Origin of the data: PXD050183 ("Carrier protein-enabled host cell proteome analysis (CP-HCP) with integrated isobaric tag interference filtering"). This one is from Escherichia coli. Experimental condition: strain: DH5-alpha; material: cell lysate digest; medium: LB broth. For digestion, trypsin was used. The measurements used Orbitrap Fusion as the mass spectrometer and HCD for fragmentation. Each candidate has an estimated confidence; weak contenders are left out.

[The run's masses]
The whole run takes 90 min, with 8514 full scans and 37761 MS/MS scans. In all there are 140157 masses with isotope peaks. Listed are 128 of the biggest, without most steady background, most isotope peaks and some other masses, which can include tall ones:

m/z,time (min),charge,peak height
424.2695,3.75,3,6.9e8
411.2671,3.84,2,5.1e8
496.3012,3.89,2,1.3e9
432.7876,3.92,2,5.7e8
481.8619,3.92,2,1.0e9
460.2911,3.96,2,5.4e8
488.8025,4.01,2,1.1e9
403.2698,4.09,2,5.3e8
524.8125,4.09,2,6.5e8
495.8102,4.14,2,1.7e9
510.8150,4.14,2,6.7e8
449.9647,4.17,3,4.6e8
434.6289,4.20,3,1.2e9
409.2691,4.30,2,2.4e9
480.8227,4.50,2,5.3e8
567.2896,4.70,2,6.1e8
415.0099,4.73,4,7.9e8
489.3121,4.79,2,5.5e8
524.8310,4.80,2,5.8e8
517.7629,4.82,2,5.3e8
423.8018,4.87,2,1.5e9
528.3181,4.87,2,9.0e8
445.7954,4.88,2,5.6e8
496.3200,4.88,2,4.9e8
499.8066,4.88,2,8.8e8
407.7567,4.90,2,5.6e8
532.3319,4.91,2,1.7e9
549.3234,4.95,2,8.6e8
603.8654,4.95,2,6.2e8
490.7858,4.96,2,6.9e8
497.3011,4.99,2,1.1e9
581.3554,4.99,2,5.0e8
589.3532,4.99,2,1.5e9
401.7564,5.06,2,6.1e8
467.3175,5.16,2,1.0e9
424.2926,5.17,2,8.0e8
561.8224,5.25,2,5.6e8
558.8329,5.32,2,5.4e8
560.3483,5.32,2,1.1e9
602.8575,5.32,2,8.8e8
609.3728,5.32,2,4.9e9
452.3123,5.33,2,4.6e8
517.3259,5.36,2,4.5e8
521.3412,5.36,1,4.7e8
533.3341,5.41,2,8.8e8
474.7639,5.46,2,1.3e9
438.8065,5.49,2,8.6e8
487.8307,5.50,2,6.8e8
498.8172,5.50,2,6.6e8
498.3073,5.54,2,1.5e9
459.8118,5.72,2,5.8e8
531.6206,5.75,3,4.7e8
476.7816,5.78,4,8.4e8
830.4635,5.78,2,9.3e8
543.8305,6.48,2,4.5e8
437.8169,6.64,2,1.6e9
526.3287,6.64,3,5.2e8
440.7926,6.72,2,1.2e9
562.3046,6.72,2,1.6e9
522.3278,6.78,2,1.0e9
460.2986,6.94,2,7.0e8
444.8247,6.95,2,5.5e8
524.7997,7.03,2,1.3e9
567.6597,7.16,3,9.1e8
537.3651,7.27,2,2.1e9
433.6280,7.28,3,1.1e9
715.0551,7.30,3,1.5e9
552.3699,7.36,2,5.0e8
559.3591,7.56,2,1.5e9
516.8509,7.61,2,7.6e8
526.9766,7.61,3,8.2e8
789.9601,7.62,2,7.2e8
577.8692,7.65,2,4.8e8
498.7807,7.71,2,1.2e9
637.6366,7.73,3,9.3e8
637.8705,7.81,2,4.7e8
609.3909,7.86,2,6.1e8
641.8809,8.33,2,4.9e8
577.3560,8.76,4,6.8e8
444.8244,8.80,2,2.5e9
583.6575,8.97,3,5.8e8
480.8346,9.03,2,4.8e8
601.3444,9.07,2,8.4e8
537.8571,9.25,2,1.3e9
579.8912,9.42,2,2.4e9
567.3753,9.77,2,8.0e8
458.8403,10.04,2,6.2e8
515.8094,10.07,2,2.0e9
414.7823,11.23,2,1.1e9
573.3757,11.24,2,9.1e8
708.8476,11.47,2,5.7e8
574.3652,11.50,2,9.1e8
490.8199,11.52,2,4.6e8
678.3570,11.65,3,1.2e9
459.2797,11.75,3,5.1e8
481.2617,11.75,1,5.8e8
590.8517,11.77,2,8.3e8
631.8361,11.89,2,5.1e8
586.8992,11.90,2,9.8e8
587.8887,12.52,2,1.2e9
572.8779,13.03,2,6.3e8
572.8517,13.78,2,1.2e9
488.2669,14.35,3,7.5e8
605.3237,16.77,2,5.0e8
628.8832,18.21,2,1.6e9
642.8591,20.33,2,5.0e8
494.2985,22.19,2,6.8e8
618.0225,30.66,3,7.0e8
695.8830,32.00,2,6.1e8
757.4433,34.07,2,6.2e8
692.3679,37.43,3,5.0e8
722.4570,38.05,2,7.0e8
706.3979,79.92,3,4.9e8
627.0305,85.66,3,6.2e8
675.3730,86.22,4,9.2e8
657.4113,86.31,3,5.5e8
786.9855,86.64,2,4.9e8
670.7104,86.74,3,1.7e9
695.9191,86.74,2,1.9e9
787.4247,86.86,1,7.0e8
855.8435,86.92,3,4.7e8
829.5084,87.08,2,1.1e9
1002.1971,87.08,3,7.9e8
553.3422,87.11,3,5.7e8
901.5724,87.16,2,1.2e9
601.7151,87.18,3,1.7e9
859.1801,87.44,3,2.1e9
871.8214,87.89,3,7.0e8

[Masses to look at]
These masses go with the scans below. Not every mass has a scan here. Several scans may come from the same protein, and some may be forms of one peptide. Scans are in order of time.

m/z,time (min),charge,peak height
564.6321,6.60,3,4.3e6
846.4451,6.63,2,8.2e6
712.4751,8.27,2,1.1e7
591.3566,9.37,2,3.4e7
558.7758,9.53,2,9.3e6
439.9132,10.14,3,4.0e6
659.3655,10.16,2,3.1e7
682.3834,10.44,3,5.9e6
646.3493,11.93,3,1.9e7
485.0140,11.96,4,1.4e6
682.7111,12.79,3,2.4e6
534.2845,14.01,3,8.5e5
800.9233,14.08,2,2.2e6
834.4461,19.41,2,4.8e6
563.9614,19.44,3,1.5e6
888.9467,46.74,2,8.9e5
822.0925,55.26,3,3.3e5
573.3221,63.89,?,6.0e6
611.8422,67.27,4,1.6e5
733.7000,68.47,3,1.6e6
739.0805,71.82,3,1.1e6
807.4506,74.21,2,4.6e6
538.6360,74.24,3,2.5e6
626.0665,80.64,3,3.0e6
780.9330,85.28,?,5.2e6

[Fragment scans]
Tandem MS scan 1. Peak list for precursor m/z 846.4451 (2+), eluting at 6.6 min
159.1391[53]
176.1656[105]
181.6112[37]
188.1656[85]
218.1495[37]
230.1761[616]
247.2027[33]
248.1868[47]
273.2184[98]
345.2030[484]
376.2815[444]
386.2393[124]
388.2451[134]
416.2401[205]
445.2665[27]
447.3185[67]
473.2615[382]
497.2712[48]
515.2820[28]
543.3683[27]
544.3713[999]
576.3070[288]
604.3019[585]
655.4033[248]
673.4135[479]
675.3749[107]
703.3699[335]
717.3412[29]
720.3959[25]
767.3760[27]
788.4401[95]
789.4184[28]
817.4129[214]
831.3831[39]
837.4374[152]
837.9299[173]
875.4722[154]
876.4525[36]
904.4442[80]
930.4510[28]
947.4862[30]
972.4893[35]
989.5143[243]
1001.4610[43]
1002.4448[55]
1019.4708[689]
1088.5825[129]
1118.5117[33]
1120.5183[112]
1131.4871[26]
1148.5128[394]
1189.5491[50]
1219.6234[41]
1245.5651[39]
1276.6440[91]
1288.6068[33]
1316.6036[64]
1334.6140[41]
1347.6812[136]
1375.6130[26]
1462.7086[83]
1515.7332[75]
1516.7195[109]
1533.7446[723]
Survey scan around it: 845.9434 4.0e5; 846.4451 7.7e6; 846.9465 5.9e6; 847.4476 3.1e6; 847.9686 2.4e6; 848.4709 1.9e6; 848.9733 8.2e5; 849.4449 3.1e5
Matched peaks: 376.2815 = y1 +K(+229.16), 447.3185 = y2 +A, 544.3713 = y3 +P, 673.4135 = y4 +E, 788.4401 = y5 +D, 875.4722 = y6 +S, 989.5143 = y7 +N, 1088.5825 = y8 +V, 1219.6234 = y9 +M, 1276.6440 = y10 +G, 1347.6812 = y11 +A, 345.2030 = b1 +(+229.16)-D, 416.2401 = b2 +A, 473.2615 = b3 +G, 604.3019 = b4 +M, 703.3699 = b5 +V, 817.4129 = b6 +N, 904.4442 = b7 +S, 1019.4708 = b8 +D, 1148.5128 = b9 +E, 1245.5651 = b10 +P, 1316.6036 = b11 +A, 655.4033 = y4-H2O, 972.4893 = y7-NH3, 1001.4610 = b8-H2O, 1002.4448 = b8-NH3, 1131.4871 = b9-NH3, 388.2451 = a2, 445.2665 = a3, 576.3070 = a4, 675.3749 = a5, 789.4184 = a6, 876.4525 = a7, 1120.5183 = a9, 1288.6068 = a11, 837.4374 = parent-H2O++, 837.9299 = parent-NH3++
Peptide call: (+229.16)-DAGMVNSDEPAK(+229.16)
Confidence: 0.99
Alternatives: none found
From: Leucine--tRNA ligase (leuS, P07813)

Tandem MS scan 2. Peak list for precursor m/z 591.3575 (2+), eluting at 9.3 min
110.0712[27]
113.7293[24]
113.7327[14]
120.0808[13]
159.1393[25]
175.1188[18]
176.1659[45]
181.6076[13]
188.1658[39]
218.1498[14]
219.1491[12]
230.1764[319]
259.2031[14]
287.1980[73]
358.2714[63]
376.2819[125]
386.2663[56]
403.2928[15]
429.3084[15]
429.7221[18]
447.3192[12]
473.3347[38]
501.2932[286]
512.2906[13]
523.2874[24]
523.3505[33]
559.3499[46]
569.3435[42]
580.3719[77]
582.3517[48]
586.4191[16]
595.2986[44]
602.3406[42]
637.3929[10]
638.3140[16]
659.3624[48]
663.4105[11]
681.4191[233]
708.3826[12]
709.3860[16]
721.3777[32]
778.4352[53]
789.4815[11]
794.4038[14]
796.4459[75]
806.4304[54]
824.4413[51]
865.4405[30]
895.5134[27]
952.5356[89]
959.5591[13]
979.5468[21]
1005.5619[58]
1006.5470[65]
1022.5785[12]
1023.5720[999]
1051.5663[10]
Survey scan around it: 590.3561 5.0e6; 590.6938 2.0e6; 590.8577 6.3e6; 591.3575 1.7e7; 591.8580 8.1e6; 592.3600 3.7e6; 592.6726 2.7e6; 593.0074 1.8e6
Matched peaks: 376.2819 = y1 +K(+229.16), 523.3505 = y2 +F, 580.3719 = y3 +G, 681.4191 = y4 +T, 796.4459 = y5 +D, 895.5134 = y6 +V, 287.1980 = b1 +(+229.16)-G, 386.2663 = b2 +V, 501.2932 = b3 +D, 602.3406 = b4 +T, 659.3624 = b5 +G, 806.4304 = b6 +F, 663.4105 = y4-H2O, 778.4352 = y5-H2O, 259.2031 = a1, 358.2714 = a2, 582.3517 = parent-H2O++, 120.0808 = Imm-F
Peptide call: (+229.16)-GVDTGFK(+229.16)
Confidence: 0.99
Alternatives: none found
From: Leucine--tRNA ligase (leuS, P07813)

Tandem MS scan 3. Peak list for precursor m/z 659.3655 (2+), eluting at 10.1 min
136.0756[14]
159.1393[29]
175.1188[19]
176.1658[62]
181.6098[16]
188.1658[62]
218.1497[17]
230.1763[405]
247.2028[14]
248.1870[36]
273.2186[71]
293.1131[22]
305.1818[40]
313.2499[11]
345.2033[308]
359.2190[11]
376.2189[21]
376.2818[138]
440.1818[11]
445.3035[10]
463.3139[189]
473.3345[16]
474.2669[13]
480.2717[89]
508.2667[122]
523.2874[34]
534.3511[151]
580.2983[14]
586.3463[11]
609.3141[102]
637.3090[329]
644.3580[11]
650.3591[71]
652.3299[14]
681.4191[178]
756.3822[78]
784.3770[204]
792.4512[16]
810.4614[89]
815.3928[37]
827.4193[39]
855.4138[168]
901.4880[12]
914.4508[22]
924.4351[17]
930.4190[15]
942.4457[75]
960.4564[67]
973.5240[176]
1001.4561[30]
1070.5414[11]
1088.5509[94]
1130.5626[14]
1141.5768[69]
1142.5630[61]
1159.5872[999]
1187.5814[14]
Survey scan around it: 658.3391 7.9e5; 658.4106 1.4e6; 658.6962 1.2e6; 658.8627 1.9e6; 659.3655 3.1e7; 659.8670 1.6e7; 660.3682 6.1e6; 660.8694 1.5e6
Matched peaks: 376.2818 = y1 +K(+229.16), 463.3139 = y2 +S, 534.3511 = y3 +A, 681.4191 = y4 +F, 810.4614 = y5 +E, 973.5240 = y6 +Y, 345.2033 = b1 +(+229.16)-D, 508.2667 = b2 +Y, 637.3090 = b3 +E, 784.3770 = b4 +F, 855.4138 = b5 +A, 942.4457 = b6 +S, 445.3035 = y2-H2O, 792.4512 = y5-H2O, 924.4351 = b6-H2O, 480.2717 = a2, 609.3141 = a3, 756.3822 = a4, 827.4193 = a5, 914.4508 = a6, 650.3591 = parent-H2O++, 293.1131 = internal YE, 136.0756 = Imm-Y
Peptide call: (+229.16)-DYEFASK(+229.16)
Confidence: 0.99
Alternatives: none found
From: Leucine--tRNA ligase (leuS, P07813)

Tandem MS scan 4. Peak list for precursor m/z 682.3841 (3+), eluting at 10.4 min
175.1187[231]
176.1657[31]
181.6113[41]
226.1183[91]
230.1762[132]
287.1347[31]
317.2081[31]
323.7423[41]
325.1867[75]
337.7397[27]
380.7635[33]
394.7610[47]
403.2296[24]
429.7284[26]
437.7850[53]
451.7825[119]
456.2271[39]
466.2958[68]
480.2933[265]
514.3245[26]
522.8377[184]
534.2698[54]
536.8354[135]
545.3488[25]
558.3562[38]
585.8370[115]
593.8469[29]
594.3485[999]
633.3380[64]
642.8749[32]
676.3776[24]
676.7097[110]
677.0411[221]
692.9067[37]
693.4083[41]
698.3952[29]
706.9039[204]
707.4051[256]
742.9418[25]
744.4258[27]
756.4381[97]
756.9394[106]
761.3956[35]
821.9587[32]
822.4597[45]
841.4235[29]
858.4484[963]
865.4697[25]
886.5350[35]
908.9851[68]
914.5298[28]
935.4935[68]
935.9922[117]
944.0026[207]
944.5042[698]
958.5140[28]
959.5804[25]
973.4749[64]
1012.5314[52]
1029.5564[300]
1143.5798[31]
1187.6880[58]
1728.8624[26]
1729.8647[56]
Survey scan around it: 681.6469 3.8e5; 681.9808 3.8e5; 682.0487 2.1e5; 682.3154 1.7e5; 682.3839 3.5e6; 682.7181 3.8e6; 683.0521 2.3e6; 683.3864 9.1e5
Matched peaks: 175.1187 = y1 +R, 403.2296 = y3 +VE, 534.2698 = y4 +M, 633.3380 = y5 +V, 761.3956 = y6 +Q, 858.4484 = y7 +P, 429.7284 = y7++, 973.4749 = y8 +D, 1143.5798 = y10 +GI, 317.2081 = b1 +(+229.16)-S, 337.7397 = b2++ +K(+229.16), 394.7610 = b3++ +N, 451.7825 = b4++ +N, 959.5804 = b5 +G, 480.2933 = b5++, 536.8354 = b6++ +I, 1187.6880 = b7 +D, 594.3485 = b7++, 642.8749 = b8++ +P, 706.9039 = b9++ +Q, 756.4381 = b10++ +V, 821.9587 = b11++ +M, 935.9922 = b13++ +VE, 287.1347 = y2-NH3, 841.4235 = y7-NH3, 585.8370 = b7-NH3++, 698.3952 = b9-NH3++, 676.3776 = parent-H2O+++, 676.7097 = parent-NH3+++, 226.1183 = internal PQ, 325.1867 = internal PQV, 456.2271 = internal PQVM, 677.0411 = parent-NH3+++ 13C, 707.4051 = b9++ 13C, 756.9394 = b10++ 13C, 822.4597 = b11++ 13C
Peptide call: (+229.16)-SK(+229.16)NNGIDPQVMVER
Confidence: 0.99
Alternatives: none found
From: Leucine--tRNA ligase (leuS, P07813)

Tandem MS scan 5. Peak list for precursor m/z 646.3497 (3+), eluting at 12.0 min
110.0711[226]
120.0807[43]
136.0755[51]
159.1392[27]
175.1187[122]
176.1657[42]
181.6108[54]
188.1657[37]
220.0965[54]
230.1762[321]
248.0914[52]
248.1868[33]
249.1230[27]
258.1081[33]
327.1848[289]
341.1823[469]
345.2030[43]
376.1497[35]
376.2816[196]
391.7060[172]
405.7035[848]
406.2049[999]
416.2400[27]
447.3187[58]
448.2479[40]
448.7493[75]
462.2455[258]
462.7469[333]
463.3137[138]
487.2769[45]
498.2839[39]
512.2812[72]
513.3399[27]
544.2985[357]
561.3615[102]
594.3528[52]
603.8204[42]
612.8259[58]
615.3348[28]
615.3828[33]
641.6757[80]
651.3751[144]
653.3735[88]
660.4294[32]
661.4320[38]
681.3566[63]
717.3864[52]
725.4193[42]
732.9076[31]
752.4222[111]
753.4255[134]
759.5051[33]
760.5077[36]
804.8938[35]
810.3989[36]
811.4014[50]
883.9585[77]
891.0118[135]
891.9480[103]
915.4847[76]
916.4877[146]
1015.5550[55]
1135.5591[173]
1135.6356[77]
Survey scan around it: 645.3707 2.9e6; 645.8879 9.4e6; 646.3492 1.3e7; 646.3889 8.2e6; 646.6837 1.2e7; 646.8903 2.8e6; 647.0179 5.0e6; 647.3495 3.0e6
Matched peaks: 376.2816 = y1 +K(+229.16), 463.3137 = y2 +S, 594.3528 = y3 +M, 651.3751 = y4 +G, 752.4222 = y5 +T, 915.4847 = y6 +Y, 345.2030 = b1 +(+229.16)-D, 416.2400 = b2 +A, 487.2769 = b3 +A, 544.2985 = b4 +G, 681.3566 = b5 +H, 341.1823 = b5++, 810.3989 = b6 +E, 405.7035 = b6++, 462.2455 = b7++ +L, 110.0711 = Imm-H, 136.0755 = Imm-Y
Peptide call: (+229.16)-DAAGHELVYTGMSK(+229.16)
Confidence: 0.99
Alternatives: none found
From: Leucine--tRNA ligase (leuS, P07813)

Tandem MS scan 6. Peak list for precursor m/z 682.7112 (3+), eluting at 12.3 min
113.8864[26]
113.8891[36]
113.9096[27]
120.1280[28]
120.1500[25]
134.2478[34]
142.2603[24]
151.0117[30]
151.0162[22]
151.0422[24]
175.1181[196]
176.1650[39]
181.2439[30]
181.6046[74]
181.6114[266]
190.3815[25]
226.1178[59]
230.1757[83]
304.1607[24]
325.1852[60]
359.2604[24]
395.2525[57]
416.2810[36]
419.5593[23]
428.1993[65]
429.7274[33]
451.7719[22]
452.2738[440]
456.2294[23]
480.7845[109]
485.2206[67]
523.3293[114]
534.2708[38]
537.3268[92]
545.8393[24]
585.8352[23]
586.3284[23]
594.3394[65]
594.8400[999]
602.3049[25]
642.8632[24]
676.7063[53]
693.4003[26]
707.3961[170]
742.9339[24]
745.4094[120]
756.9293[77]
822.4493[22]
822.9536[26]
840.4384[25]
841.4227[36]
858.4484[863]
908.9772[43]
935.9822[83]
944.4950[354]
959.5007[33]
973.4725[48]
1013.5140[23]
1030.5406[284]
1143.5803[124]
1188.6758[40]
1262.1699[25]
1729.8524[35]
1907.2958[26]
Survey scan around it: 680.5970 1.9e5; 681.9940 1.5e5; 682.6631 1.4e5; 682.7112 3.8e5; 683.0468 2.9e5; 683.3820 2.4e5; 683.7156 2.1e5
Relative to scan 4, this peptide measures about 0.98 Da heavier. Shared peaks include that scan's y1, y4, y7, y7++, y8 and y10. Shifted by that mass, divided by the ion's charge: scan 4's b4++ to 452.2738, b5++ to 480.7845, b6++ to 537.3268, b7 to 1188.6758, b7++ to 594.8400.
Matched peaks: 175.1181 = y1 +R, 304.1607 = y2 +E, 534.2708 = y4 +MV, 858.4484 = y7 +PQV, 429.7274 = y7++, 973.4725 = y8 +D, 1143.5803 = y10 +GI, 452.2738 = b4++, 480.7845 = b5++ +G, 537.3268 = b6++ +I, 1188.6758 = b7 +D, 594.8400 = b7++, 707.3961 = b9++ +PQ, 756.9293 = b10++ +V, 822.4493 = b11++ +M, 840.4384 = y7-H2O, 841.4227 = y7-NH3, 585.8352 = b7-H2O++, 586.3284 = b7-NH3++, 676.7063 = parent-H2O+++, 226.1178 = internal PQ, 456.2294 = internal PQVM, 822.9536 = b11++ 13C
Peptide call: (+229.16)-SK(+229.16)NN(+0.98)GIDPQVMVER
Confidence: 0.80
Alternatives: (+229.16)-SK(+229.16)N(+0.98)NGIDPQVMVER (0.15)
Positional isomers that this scan does not fully resolve.
From: Leucine--tRNA ligase (leuS, P07813)

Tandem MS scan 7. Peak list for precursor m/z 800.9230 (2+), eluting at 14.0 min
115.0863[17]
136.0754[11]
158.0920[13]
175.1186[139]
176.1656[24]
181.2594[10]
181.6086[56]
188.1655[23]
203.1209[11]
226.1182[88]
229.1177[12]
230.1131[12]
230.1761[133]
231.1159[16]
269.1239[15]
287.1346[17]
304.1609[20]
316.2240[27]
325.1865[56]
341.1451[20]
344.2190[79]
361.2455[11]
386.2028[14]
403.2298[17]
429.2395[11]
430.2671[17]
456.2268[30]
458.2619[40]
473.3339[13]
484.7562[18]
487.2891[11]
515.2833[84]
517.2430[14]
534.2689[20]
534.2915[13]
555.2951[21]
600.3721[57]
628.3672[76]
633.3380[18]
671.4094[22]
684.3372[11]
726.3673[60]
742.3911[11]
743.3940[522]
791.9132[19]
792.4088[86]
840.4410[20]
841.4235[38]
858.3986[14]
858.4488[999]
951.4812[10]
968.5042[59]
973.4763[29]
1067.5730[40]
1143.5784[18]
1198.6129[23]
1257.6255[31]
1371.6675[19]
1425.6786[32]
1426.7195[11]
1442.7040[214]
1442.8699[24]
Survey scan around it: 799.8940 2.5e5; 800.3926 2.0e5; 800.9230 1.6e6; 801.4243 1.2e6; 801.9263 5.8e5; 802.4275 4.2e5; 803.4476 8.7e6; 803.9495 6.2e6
Compared with scan 4, this peptide measures about 444.30 Da lighter. The peaks in common include scan 4's y1, y3, y4, y5, y7, y8 and y10. Moved by the same mass: scan 4's b5 to 515.2833 (b3 here), b7 to 743.3940 (b5 here).
Matched peaks: 175.1186 = y1 +R, 304.1609 = y2 +E, 403.2298 = y3 +V, 534.2689 = y4 +M, 633.3380 = y5 +V, 858.4488 = y7 +PQ, 973.4763 = y8 +D, 1143.5784 = y10 +GI, 1257.6255 = y11 +N, 344.2190 = b1 +(+229.16)-N, 458.2619 = b2 +N, 515.2833 = b3 +G, 628.3672 = b4 +I, 743.3940 = b5 +D, 840.4410 = b6 +P, 968.5042 = b7 +Q, 1067.5730 = b8 +V, 1198.6129 = b9 +M, 1426.7195 = b11 +VE, 158.0920 = y1-NH3, 287.1346 = y2-NH3, 386.2028 = y3-NH3, 517.2430 = y4-NH3, 841.4235 = y7-NH3, 726.3673 = b5-NH3, 951.4812 = b7-NH3, 316.2240 = a1, 430.2671 = a2, 487.2891 = a3, 791.9132 = parent-H2O++, 792.4088 = parent-NH3++, 203.1209 = internal VM-CO, 226.1182 = internal PQ, 229.1177 = internal ID, 231.1159 = internal VM, 325.1865 = internal PQV, 341.1451 = internal DPQ, 456.2268 = internal PQVM, 555.2951 = internal PQVMV, 684.3372 = internal PQVMVE
Peptide call: (+229.16)-NNGIDPQVMVER
Confidence: 0.99
Alternatives: none found
From: Leucine--tRNA ligase (leuS, P07813)

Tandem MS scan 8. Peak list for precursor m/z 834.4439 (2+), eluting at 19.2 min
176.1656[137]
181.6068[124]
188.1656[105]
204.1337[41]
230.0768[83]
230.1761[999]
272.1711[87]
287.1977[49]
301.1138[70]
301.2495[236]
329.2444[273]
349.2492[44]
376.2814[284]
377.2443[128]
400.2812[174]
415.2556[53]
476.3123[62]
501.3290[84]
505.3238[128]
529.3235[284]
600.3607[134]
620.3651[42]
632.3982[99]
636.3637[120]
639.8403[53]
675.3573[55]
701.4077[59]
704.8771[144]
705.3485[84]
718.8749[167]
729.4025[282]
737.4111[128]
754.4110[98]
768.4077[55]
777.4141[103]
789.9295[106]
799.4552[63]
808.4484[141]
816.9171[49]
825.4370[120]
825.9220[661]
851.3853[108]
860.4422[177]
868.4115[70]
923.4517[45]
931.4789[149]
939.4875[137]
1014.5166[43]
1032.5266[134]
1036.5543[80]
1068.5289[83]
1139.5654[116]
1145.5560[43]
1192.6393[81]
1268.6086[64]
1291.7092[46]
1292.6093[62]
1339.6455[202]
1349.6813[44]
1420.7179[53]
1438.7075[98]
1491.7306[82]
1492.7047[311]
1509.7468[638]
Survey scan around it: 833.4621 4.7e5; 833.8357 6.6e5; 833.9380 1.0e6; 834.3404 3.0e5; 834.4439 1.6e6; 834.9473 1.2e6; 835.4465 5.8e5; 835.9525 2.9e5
Matched peaks: 376.2814 = y1 +K(+229.16), 505.3238 = y2 +E, 636.3637 = y3 +M, 737.4111 = y4 +T, 808.4484 = y5 +A, 939.4875 = y6 +M, 1068.5289 = y7 +E, 1139.5654 = y8 +A, 1268.6086 = y9 +E, 1339.6455 = y10 +A, 329.2444 = b1 +(+229.16)-V, 400.2812 = b2 +A, 529.3235 = b3 +E, 600.3607 = b4 +A, 729.4025 = b5 +E, 860.4422 = b6 +M, 931.4789 = b7 +A, 1032.5266 = b8 +T, 1292.6093 = b10 +ME, 1014.5166 = b8-H2O, 1145.5560 = b9-H2O, 301.2495 = a1, 501.3290 = a3, 701.4077 = a5, 825.4370 = parent-H2O++, 825.9220 = parent-NH3++
Peptide call: (+229.16)-VAEAEMATMEK(+229.16)
Confidence: 0.99
Alternatives: none found
From: Leucine--tRNA ligase (leuS, P07813)
Likely also present: (+229.16)-FVGSLTSDQQK(+229.16)/2 at m/z 834.48, with 476.3123 = b2, 620.3651 = b4, 632.3982 = y3, 1036.5543 = b8, 1192.6393 = y9, 1291.7092 = y10

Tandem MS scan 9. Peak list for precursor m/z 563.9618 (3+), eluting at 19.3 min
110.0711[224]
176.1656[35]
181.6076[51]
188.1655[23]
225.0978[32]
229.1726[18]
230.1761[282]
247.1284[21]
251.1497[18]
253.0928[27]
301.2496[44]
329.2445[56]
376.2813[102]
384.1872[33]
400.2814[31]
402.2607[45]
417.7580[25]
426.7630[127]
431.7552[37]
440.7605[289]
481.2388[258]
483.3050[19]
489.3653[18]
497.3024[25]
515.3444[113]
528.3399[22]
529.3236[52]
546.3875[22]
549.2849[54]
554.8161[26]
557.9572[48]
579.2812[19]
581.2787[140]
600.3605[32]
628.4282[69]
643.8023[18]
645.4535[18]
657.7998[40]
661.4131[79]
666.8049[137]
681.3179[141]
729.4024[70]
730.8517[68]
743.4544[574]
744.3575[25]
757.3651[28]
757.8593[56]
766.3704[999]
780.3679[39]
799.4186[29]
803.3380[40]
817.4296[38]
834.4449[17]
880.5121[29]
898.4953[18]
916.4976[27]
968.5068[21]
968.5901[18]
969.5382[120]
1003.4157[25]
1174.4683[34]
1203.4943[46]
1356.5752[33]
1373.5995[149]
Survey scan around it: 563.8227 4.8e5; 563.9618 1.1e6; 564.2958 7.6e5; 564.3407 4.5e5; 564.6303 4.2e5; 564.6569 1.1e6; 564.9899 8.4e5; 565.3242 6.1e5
Matched peaks: none
Peptide call: none found

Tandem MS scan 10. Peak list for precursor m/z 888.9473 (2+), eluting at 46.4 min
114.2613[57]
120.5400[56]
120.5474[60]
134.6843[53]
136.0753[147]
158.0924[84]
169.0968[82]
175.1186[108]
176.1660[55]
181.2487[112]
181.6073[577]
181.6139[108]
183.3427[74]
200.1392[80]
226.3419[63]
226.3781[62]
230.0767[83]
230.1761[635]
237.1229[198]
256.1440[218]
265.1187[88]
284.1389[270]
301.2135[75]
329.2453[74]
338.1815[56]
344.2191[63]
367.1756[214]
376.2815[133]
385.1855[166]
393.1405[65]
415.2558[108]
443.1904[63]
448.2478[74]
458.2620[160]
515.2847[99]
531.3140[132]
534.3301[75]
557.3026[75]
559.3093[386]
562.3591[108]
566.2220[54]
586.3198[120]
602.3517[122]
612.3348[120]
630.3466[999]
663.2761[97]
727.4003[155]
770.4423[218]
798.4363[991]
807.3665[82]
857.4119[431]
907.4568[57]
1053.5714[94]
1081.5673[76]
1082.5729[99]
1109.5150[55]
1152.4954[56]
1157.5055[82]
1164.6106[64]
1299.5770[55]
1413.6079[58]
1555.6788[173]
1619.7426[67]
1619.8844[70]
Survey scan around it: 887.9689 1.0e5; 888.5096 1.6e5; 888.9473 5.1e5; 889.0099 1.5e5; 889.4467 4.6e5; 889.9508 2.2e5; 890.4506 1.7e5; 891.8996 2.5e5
Matched peaks: 344.2191 = b1 +(+229.16)-N, 458.2620 = b2 +N, 559.3093 = b3 +T, 630.3466 = b4 +A, 727.4003 = b5 +P, 798.4363 = b6 +A, 1081.5673 = b8 +PW, 612.3348 = b4-H2O, 1164.6106 = b9-H2O, 531.3140 = a3, 602.3517 = a4, 770.4423 = a6, 1053.5714 = a8, 136.0753 = Imm-Y, 1082.5729 = b8 13C
Peptide call: (+229.16)-NNTAPAPWTYDNIA
Confidence: 0.99
Alternatives: none found
From: Leucine--tRNA ligase (leuS, P07813)

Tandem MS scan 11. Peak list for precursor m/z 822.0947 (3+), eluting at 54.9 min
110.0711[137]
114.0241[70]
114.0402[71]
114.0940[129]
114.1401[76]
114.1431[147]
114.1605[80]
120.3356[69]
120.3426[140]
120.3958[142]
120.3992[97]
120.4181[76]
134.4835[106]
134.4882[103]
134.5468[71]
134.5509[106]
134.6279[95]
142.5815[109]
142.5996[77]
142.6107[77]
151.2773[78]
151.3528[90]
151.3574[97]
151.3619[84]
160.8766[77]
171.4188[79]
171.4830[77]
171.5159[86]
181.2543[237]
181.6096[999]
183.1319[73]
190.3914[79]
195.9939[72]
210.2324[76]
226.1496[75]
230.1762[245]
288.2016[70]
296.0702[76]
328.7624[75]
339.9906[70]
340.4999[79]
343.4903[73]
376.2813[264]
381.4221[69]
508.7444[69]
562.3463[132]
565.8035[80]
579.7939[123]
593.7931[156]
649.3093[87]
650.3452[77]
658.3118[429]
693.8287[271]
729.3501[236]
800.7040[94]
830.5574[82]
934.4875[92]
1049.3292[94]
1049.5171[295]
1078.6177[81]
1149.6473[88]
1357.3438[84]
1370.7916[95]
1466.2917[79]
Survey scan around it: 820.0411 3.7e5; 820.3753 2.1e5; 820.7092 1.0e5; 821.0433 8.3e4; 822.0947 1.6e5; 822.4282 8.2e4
Matched peaks: 376.2813 = y1 +K(+229.16), 562.3463 = y3 +AD, 1078.6177 = y8, 1149.6473 = y9 +A, 650.3452 = b4, 934.4875 = b7 +NGL, 1049.5171 = b8 +D, 593.7931 = b9++ +H, 658.3118 = b10++ +E, 693.8287 = b11++ +A, 729.3501 = b12++ +A, 649.3093 = b10-H2O++, 110.0711 = Imm-H
Peptide call: (+229.16)-SGEFNGLDHEAAFNAIADK(+229.16)
Confidence: 0.99
Alternatives: none found
From: Leucine--tRNA ligase (leuS, P07813)

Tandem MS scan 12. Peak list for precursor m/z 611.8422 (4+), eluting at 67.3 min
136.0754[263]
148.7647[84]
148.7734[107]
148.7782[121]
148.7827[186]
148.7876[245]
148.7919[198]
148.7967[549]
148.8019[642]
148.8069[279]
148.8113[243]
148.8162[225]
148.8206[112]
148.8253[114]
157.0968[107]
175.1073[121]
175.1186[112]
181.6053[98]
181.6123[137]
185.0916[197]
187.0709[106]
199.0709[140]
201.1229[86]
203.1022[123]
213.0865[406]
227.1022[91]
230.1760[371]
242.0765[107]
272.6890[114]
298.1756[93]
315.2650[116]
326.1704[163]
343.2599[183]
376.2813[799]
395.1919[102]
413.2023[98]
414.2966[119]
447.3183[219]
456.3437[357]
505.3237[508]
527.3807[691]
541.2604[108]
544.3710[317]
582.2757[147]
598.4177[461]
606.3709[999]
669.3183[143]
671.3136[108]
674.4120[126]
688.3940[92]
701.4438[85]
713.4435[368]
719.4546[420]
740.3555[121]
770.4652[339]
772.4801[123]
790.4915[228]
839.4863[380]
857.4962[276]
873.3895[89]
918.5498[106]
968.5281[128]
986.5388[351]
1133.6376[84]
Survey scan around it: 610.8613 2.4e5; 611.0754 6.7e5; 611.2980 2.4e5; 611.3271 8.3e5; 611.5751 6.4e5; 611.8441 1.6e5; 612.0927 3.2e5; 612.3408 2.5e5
Matched peaks: 376.2813 = y1 +K(+229.16), 505.3237 = y2 +E, 606.3709 = y3 +T, 719.4546 = y4 +L, 790.4915 = y5 +A, 918.5498 = y6 +Q, 1133.6376 = y8 +SQ, 343.2599 = b1 +(+229.16)-I, 456.3437 = b2 +L, 527.3807 = b3 +A, 598.4177 = b4 +A, 713.4435 = b5 +D, 770.4652 = b6 +G, 857.4962 = b7 +S, 986.5388 = b8 +E, 701.4438 = y4-H2O, 772.4801 = y5-H2O, 839.4863 = b7-H2O, 968.5281 = b8-H2O, 315.2650 = a1, 185.0916 = internal PD-CO, 187.0709 = internal AD, 201.1229 = internal LS, 213.0865 = internal PD, 227.1022 = internal EP, 326.1704 = internal PDL, 413.2023 = internal PDLS
Peptide call: (+229.16)-ILAADGSEPDLSQQALTEK(+229.16)
Confidence: 0.99
Alternatives: none found
From: Leucine--tRNA ligase (leuS, P07813)

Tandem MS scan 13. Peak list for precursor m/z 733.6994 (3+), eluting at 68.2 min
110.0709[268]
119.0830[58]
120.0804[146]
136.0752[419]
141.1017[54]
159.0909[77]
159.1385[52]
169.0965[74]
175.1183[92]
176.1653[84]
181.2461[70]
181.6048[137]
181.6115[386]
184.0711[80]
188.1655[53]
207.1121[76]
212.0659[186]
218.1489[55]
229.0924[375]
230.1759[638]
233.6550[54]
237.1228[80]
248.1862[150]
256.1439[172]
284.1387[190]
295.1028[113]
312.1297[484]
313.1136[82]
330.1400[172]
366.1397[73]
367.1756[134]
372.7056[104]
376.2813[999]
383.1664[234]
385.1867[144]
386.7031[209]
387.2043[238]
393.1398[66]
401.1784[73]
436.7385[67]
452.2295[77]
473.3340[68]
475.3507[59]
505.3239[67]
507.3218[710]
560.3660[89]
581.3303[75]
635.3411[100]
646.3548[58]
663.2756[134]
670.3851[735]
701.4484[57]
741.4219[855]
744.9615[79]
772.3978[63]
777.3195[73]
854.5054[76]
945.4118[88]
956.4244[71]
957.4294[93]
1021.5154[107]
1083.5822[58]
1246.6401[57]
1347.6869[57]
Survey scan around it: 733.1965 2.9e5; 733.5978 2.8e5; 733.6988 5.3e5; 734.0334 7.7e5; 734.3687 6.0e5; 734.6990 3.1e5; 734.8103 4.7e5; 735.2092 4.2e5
Matched peaks: 376.2813 = y1 +K(+229.16), 507.3218 = y2 +M, 670.3851 = y3 +Y, 741.4219 = y4 +A, 854.5054 = y5 +I, 1083.5822 = y7 +DN, 1246.6401 = y8 +Y, 1347.6869 = y9 +T, 229.0924 = b2 +NN, 330.1400 = b3 +T, 401.1784 = b4 +A, 212.0659 = b2-NH3, 312.1297 = b3-H2O, 313.1136 = b3-NH3, 383.1664 = b4-H2O, 141.1017 = internal AP-CO, 169.0965 = internal AP, 256.1439 = internal PW-CO, 284.1387 = internal PW, 367.1756 = internal PWT-H2O, 385.1867 = internal PWT, 393.1398 = internal YDN, 452.2295 = internal PAPW, 777.3195 = internal PWTYDN, 136.0752 = Imm-Y, 159.0909 = Imm-W
Peptide call: NNTAPAPWTYDNIAYMK(+229.16)
Confidence: 0.99
Alternatives: none found
From: Leucine--tRNA ligase (leuS, P07813)

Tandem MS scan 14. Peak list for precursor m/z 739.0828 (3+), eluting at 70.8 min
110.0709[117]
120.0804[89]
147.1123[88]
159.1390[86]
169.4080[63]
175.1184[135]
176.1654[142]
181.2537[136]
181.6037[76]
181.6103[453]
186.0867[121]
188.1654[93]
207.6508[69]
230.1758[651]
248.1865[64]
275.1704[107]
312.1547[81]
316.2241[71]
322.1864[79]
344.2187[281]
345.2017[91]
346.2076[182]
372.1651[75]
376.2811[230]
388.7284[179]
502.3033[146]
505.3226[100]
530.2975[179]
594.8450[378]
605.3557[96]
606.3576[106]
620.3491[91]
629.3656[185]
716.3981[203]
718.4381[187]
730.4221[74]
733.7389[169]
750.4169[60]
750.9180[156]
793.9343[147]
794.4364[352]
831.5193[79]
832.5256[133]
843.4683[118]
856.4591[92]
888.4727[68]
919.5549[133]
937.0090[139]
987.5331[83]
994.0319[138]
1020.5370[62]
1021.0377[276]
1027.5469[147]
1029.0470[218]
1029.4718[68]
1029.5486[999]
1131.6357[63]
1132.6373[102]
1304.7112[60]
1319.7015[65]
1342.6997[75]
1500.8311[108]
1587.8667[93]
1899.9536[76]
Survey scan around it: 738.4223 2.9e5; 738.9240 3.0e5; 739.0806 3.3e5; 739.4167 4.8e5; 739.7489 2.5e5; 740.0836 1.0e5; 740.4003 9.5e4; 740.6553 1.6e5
Matched peaks: 376.2811 = y1 +K(+229.16), 505.3226 = y2 +E, 620.3491 = y3 +D, 388.7284 = y4++ +R, 594.8450 = y8++, 750.4169 = y11++ +PVD, 793.9343 = y12++ +S, 843.4683 = y13++ +V, 344.2187 = b1 +(+229.16)-N, 530.2975 = b2 +W, 629.3656 = b3 +V, 716.3981 = b4 +S, 1027.5469 = b7 +PVD, 888.4727 = y5-NH3, 987.5331 = y6-NH3, 316.2241 = a1, 502.3033 = a2, 312.1547 = internal PVD
Peptide call: (+229.16)-NWVSPVDAIVERDEK(+229.16)
Confidence: 0.99
Alternatives: none found
From: Leucine--tRNA ligase (leuS, P07813)

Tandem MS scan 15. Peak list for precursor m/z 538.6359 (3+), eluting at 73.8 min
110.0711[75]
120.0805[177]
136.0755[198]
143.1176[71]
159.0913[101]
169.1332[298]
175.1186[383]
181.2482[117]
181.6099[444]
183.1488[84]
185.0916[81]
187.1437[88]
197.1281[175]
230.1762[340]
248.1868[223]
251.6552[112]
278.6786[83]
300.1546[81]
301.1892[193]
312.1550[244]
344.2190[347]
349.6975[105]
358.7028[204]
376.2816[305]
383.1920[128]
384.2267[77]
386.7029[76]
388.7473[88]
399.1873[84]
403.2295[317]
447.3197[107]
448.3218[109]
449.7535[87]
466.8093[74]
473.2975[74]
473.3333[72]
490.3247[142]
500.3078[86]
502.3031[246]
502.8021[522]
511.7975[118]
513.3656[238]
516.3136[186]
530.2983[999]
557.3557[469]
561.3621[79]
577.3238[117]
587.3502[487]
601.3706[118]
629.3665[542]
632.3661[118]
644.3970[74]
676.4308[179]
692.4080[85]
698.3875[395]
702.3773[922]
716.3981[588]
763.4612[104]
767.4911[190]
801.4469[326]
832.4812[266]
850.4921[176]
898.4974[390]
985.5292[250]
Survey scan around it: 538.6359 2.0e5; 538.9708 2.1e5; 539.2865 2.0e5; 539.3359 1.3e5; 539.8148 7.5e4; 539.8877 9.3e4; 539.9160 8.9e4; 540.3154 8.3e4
Compared with scan 14, this peptide measures about 601.34 Da lighter. The peaks in common include scan 14's b3 and b4. Moved by the same mass, divided by the ion's charge: that scan's y11++ to 449.7535 (y8++ here).
Matched peaks: 175.1186 = y1 +R, 403.2295 = y3 +VE, 516.3136 = y4 +I, 587.3502 = y5 +A, 702.3773 = y6 +D, 801.4469 = y7 +V, 898.4974 = y8 +P, 449.7535 = y8++, 985.5292 = y9 +S, 629.3665 = b3 +(+229.16)-NWV, 716.3981 = b4 +S, 698.3875 = b4-H2O, 601.3706 = a3, 169.1332 = internal PV-CO, 185.0916 = internal SP, 197.1281 = internal PV, 300.1546 = internal DAI, 312.1550 = internal PVD, 383.1920 = internal PVDA, 399.1873 = internal SPVD, 159.0913 = Imm-W
Peptide call: (+229.16)-NWVSPVDAIVER
Confidence: 0.99
Alternatives: none found
From: Leucine--tRNA ligase (leuS, P07813)

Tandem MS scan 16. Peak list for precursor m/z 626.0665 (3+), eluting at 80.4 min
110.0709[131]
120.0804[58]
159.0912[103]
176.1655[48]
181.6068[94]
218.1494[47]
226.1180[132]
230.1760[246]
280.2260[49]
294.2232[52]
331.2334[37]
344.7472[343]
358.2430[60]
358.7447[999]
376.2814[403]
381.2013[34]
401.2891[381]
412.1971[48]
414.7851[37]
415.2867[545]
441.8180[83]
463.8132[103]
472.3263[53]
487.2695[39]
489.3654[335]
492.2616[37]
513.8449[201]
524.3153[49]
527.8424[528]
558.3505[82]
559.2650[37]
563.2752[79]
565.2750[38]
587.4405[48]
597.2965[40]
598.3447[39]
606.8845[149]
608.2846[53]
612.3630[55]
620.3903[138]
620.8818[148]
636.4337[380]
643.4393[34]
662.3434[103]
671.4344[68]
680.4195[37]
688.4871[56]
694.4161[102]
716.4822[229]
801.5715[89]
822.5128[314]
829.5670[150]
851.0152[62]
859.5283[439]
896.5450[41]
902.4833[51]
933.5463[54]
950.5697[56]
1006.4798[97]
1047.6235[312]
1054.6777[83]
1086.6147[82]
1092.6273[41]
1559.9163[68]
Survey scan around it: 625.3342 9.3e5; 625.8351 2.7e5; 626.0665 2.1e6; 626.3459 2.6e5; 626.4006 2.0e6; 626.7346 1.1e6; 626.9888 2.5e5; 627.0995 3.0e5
Matched peaks: 376.2814 = y1 +K(+229.16), 489.3654 = y2 +I, 636.4337 = y3 +F, 822.5128 = y4 +W, 950.5697 = y5 +Q, 1047.6235 = y6 +P, 524.3153 = y6++, 587.4405 = b1 +(+229.16)-K(+229.16), 294.2232 = b1++, 716.4822 = b2 +E, 358.7447 = b2++, 829.5670 = b3 +I, 415.2867 = b3++, 463.8132 = b4++ +P, 1054.6777 = b5 +Q, 527.8424 = b5++, 620.8818 = b6++ +W, 694.4161 = b7++ +F, 933.5463 = y5-NH3, 612.3630 = b6-NH3++, 688.4871 = a2, 801.5715 = a3, 620.3903 = parent-NH3+++, 120.0804 = Imm-F, 159.0912 = Imm-W
Peptide call: (+229.16)-K(+229.16)EIPQWFIK(+229.16)
Confidence: 0.99
Alternatives: none found
From: Leucine--tRNA ligase (leuS, P07813)

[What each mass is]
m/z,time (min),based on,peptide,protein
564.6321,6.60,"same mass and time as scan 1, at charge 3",(+229.16)-DAGMVNSDEPAK(+229.16),leuS
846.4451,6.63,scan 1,(+229.16)-DAGMVNSDEPAK(+229.16),leuS
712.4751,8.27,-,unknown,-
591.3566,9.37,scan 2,(+229.16)-GVDTGFK(+229.16),leuS
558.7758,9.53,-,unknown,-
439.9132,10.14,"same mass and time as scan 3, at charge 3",(+229.16)-DYEFASK(+229.16),leuS
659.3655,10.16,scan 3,(+229.16)-DYEFASK(+229.16),leuS
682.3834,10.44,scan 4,(+229.16)-SK(+229.16)NNGIDPQVMVER,leuS
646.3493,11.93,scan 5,(+229.16)-DAAGHELVYTGMSK(+229.16),leuS
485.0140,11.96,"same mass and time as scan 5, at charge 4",(+229.16)-DAAGHELVYTGMSK(+229.16),leuS
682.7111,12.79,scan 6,(+229.16)-SK(+229.16)NN(+0.98)GIDPQVMVER (site uncertain),leuS
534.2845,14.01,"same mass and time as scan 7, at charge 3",(+229.16)-NNGIDPQVMVER,leuS
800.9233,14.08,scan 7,(+229.16)-NNGIDPQVMVER,leuS
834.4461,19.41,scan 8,(+229.16)-VAEAEMATMEK(+229.16),leuS
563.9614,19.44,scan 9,unknown,-
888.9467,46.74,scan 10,(+229.16)-NNTAPAPWTYDNIA,leuS
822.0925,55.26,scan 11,(+229.16)-SGEFNGLDHEAAFNAIADK(+229.16),leuS
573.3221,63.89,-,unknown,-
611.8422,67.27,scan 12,(+229.16)-ILAADGSEPDLSQQALTEK(+229.16),leuS
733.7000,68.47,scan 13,NNTAPAPWTYDNIAYMK(+229.16),leuS
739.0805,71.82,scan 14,(+229.16)-NWVSPVDAIVERDEK(+229.16),leuS
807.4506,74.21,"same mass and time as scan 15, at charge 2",(+229.16)-NWVSPVDAIVER,leuS
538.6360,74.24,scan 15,(+229.16)-NWVSPVDAIVER,leuS
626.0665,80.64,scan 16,(+229.16)-K(+229.16)EIPQWFIK(+229.16),leuS
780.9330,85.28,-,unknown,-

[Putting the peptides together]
- Scans 1, 2, 3, 4, 5, 6, 7, 8, 10, 11, 12, 13, 14, 15 and 16: 14 peptides of Leucine--tRNA ligase (leuS, P07813). These scans cover residues 93-109, 186-194, 290-300, 302-308, 345-351, 360-378, 384-402, 550-561, 584-598, 606-619 and 623-636 of its 860 residues.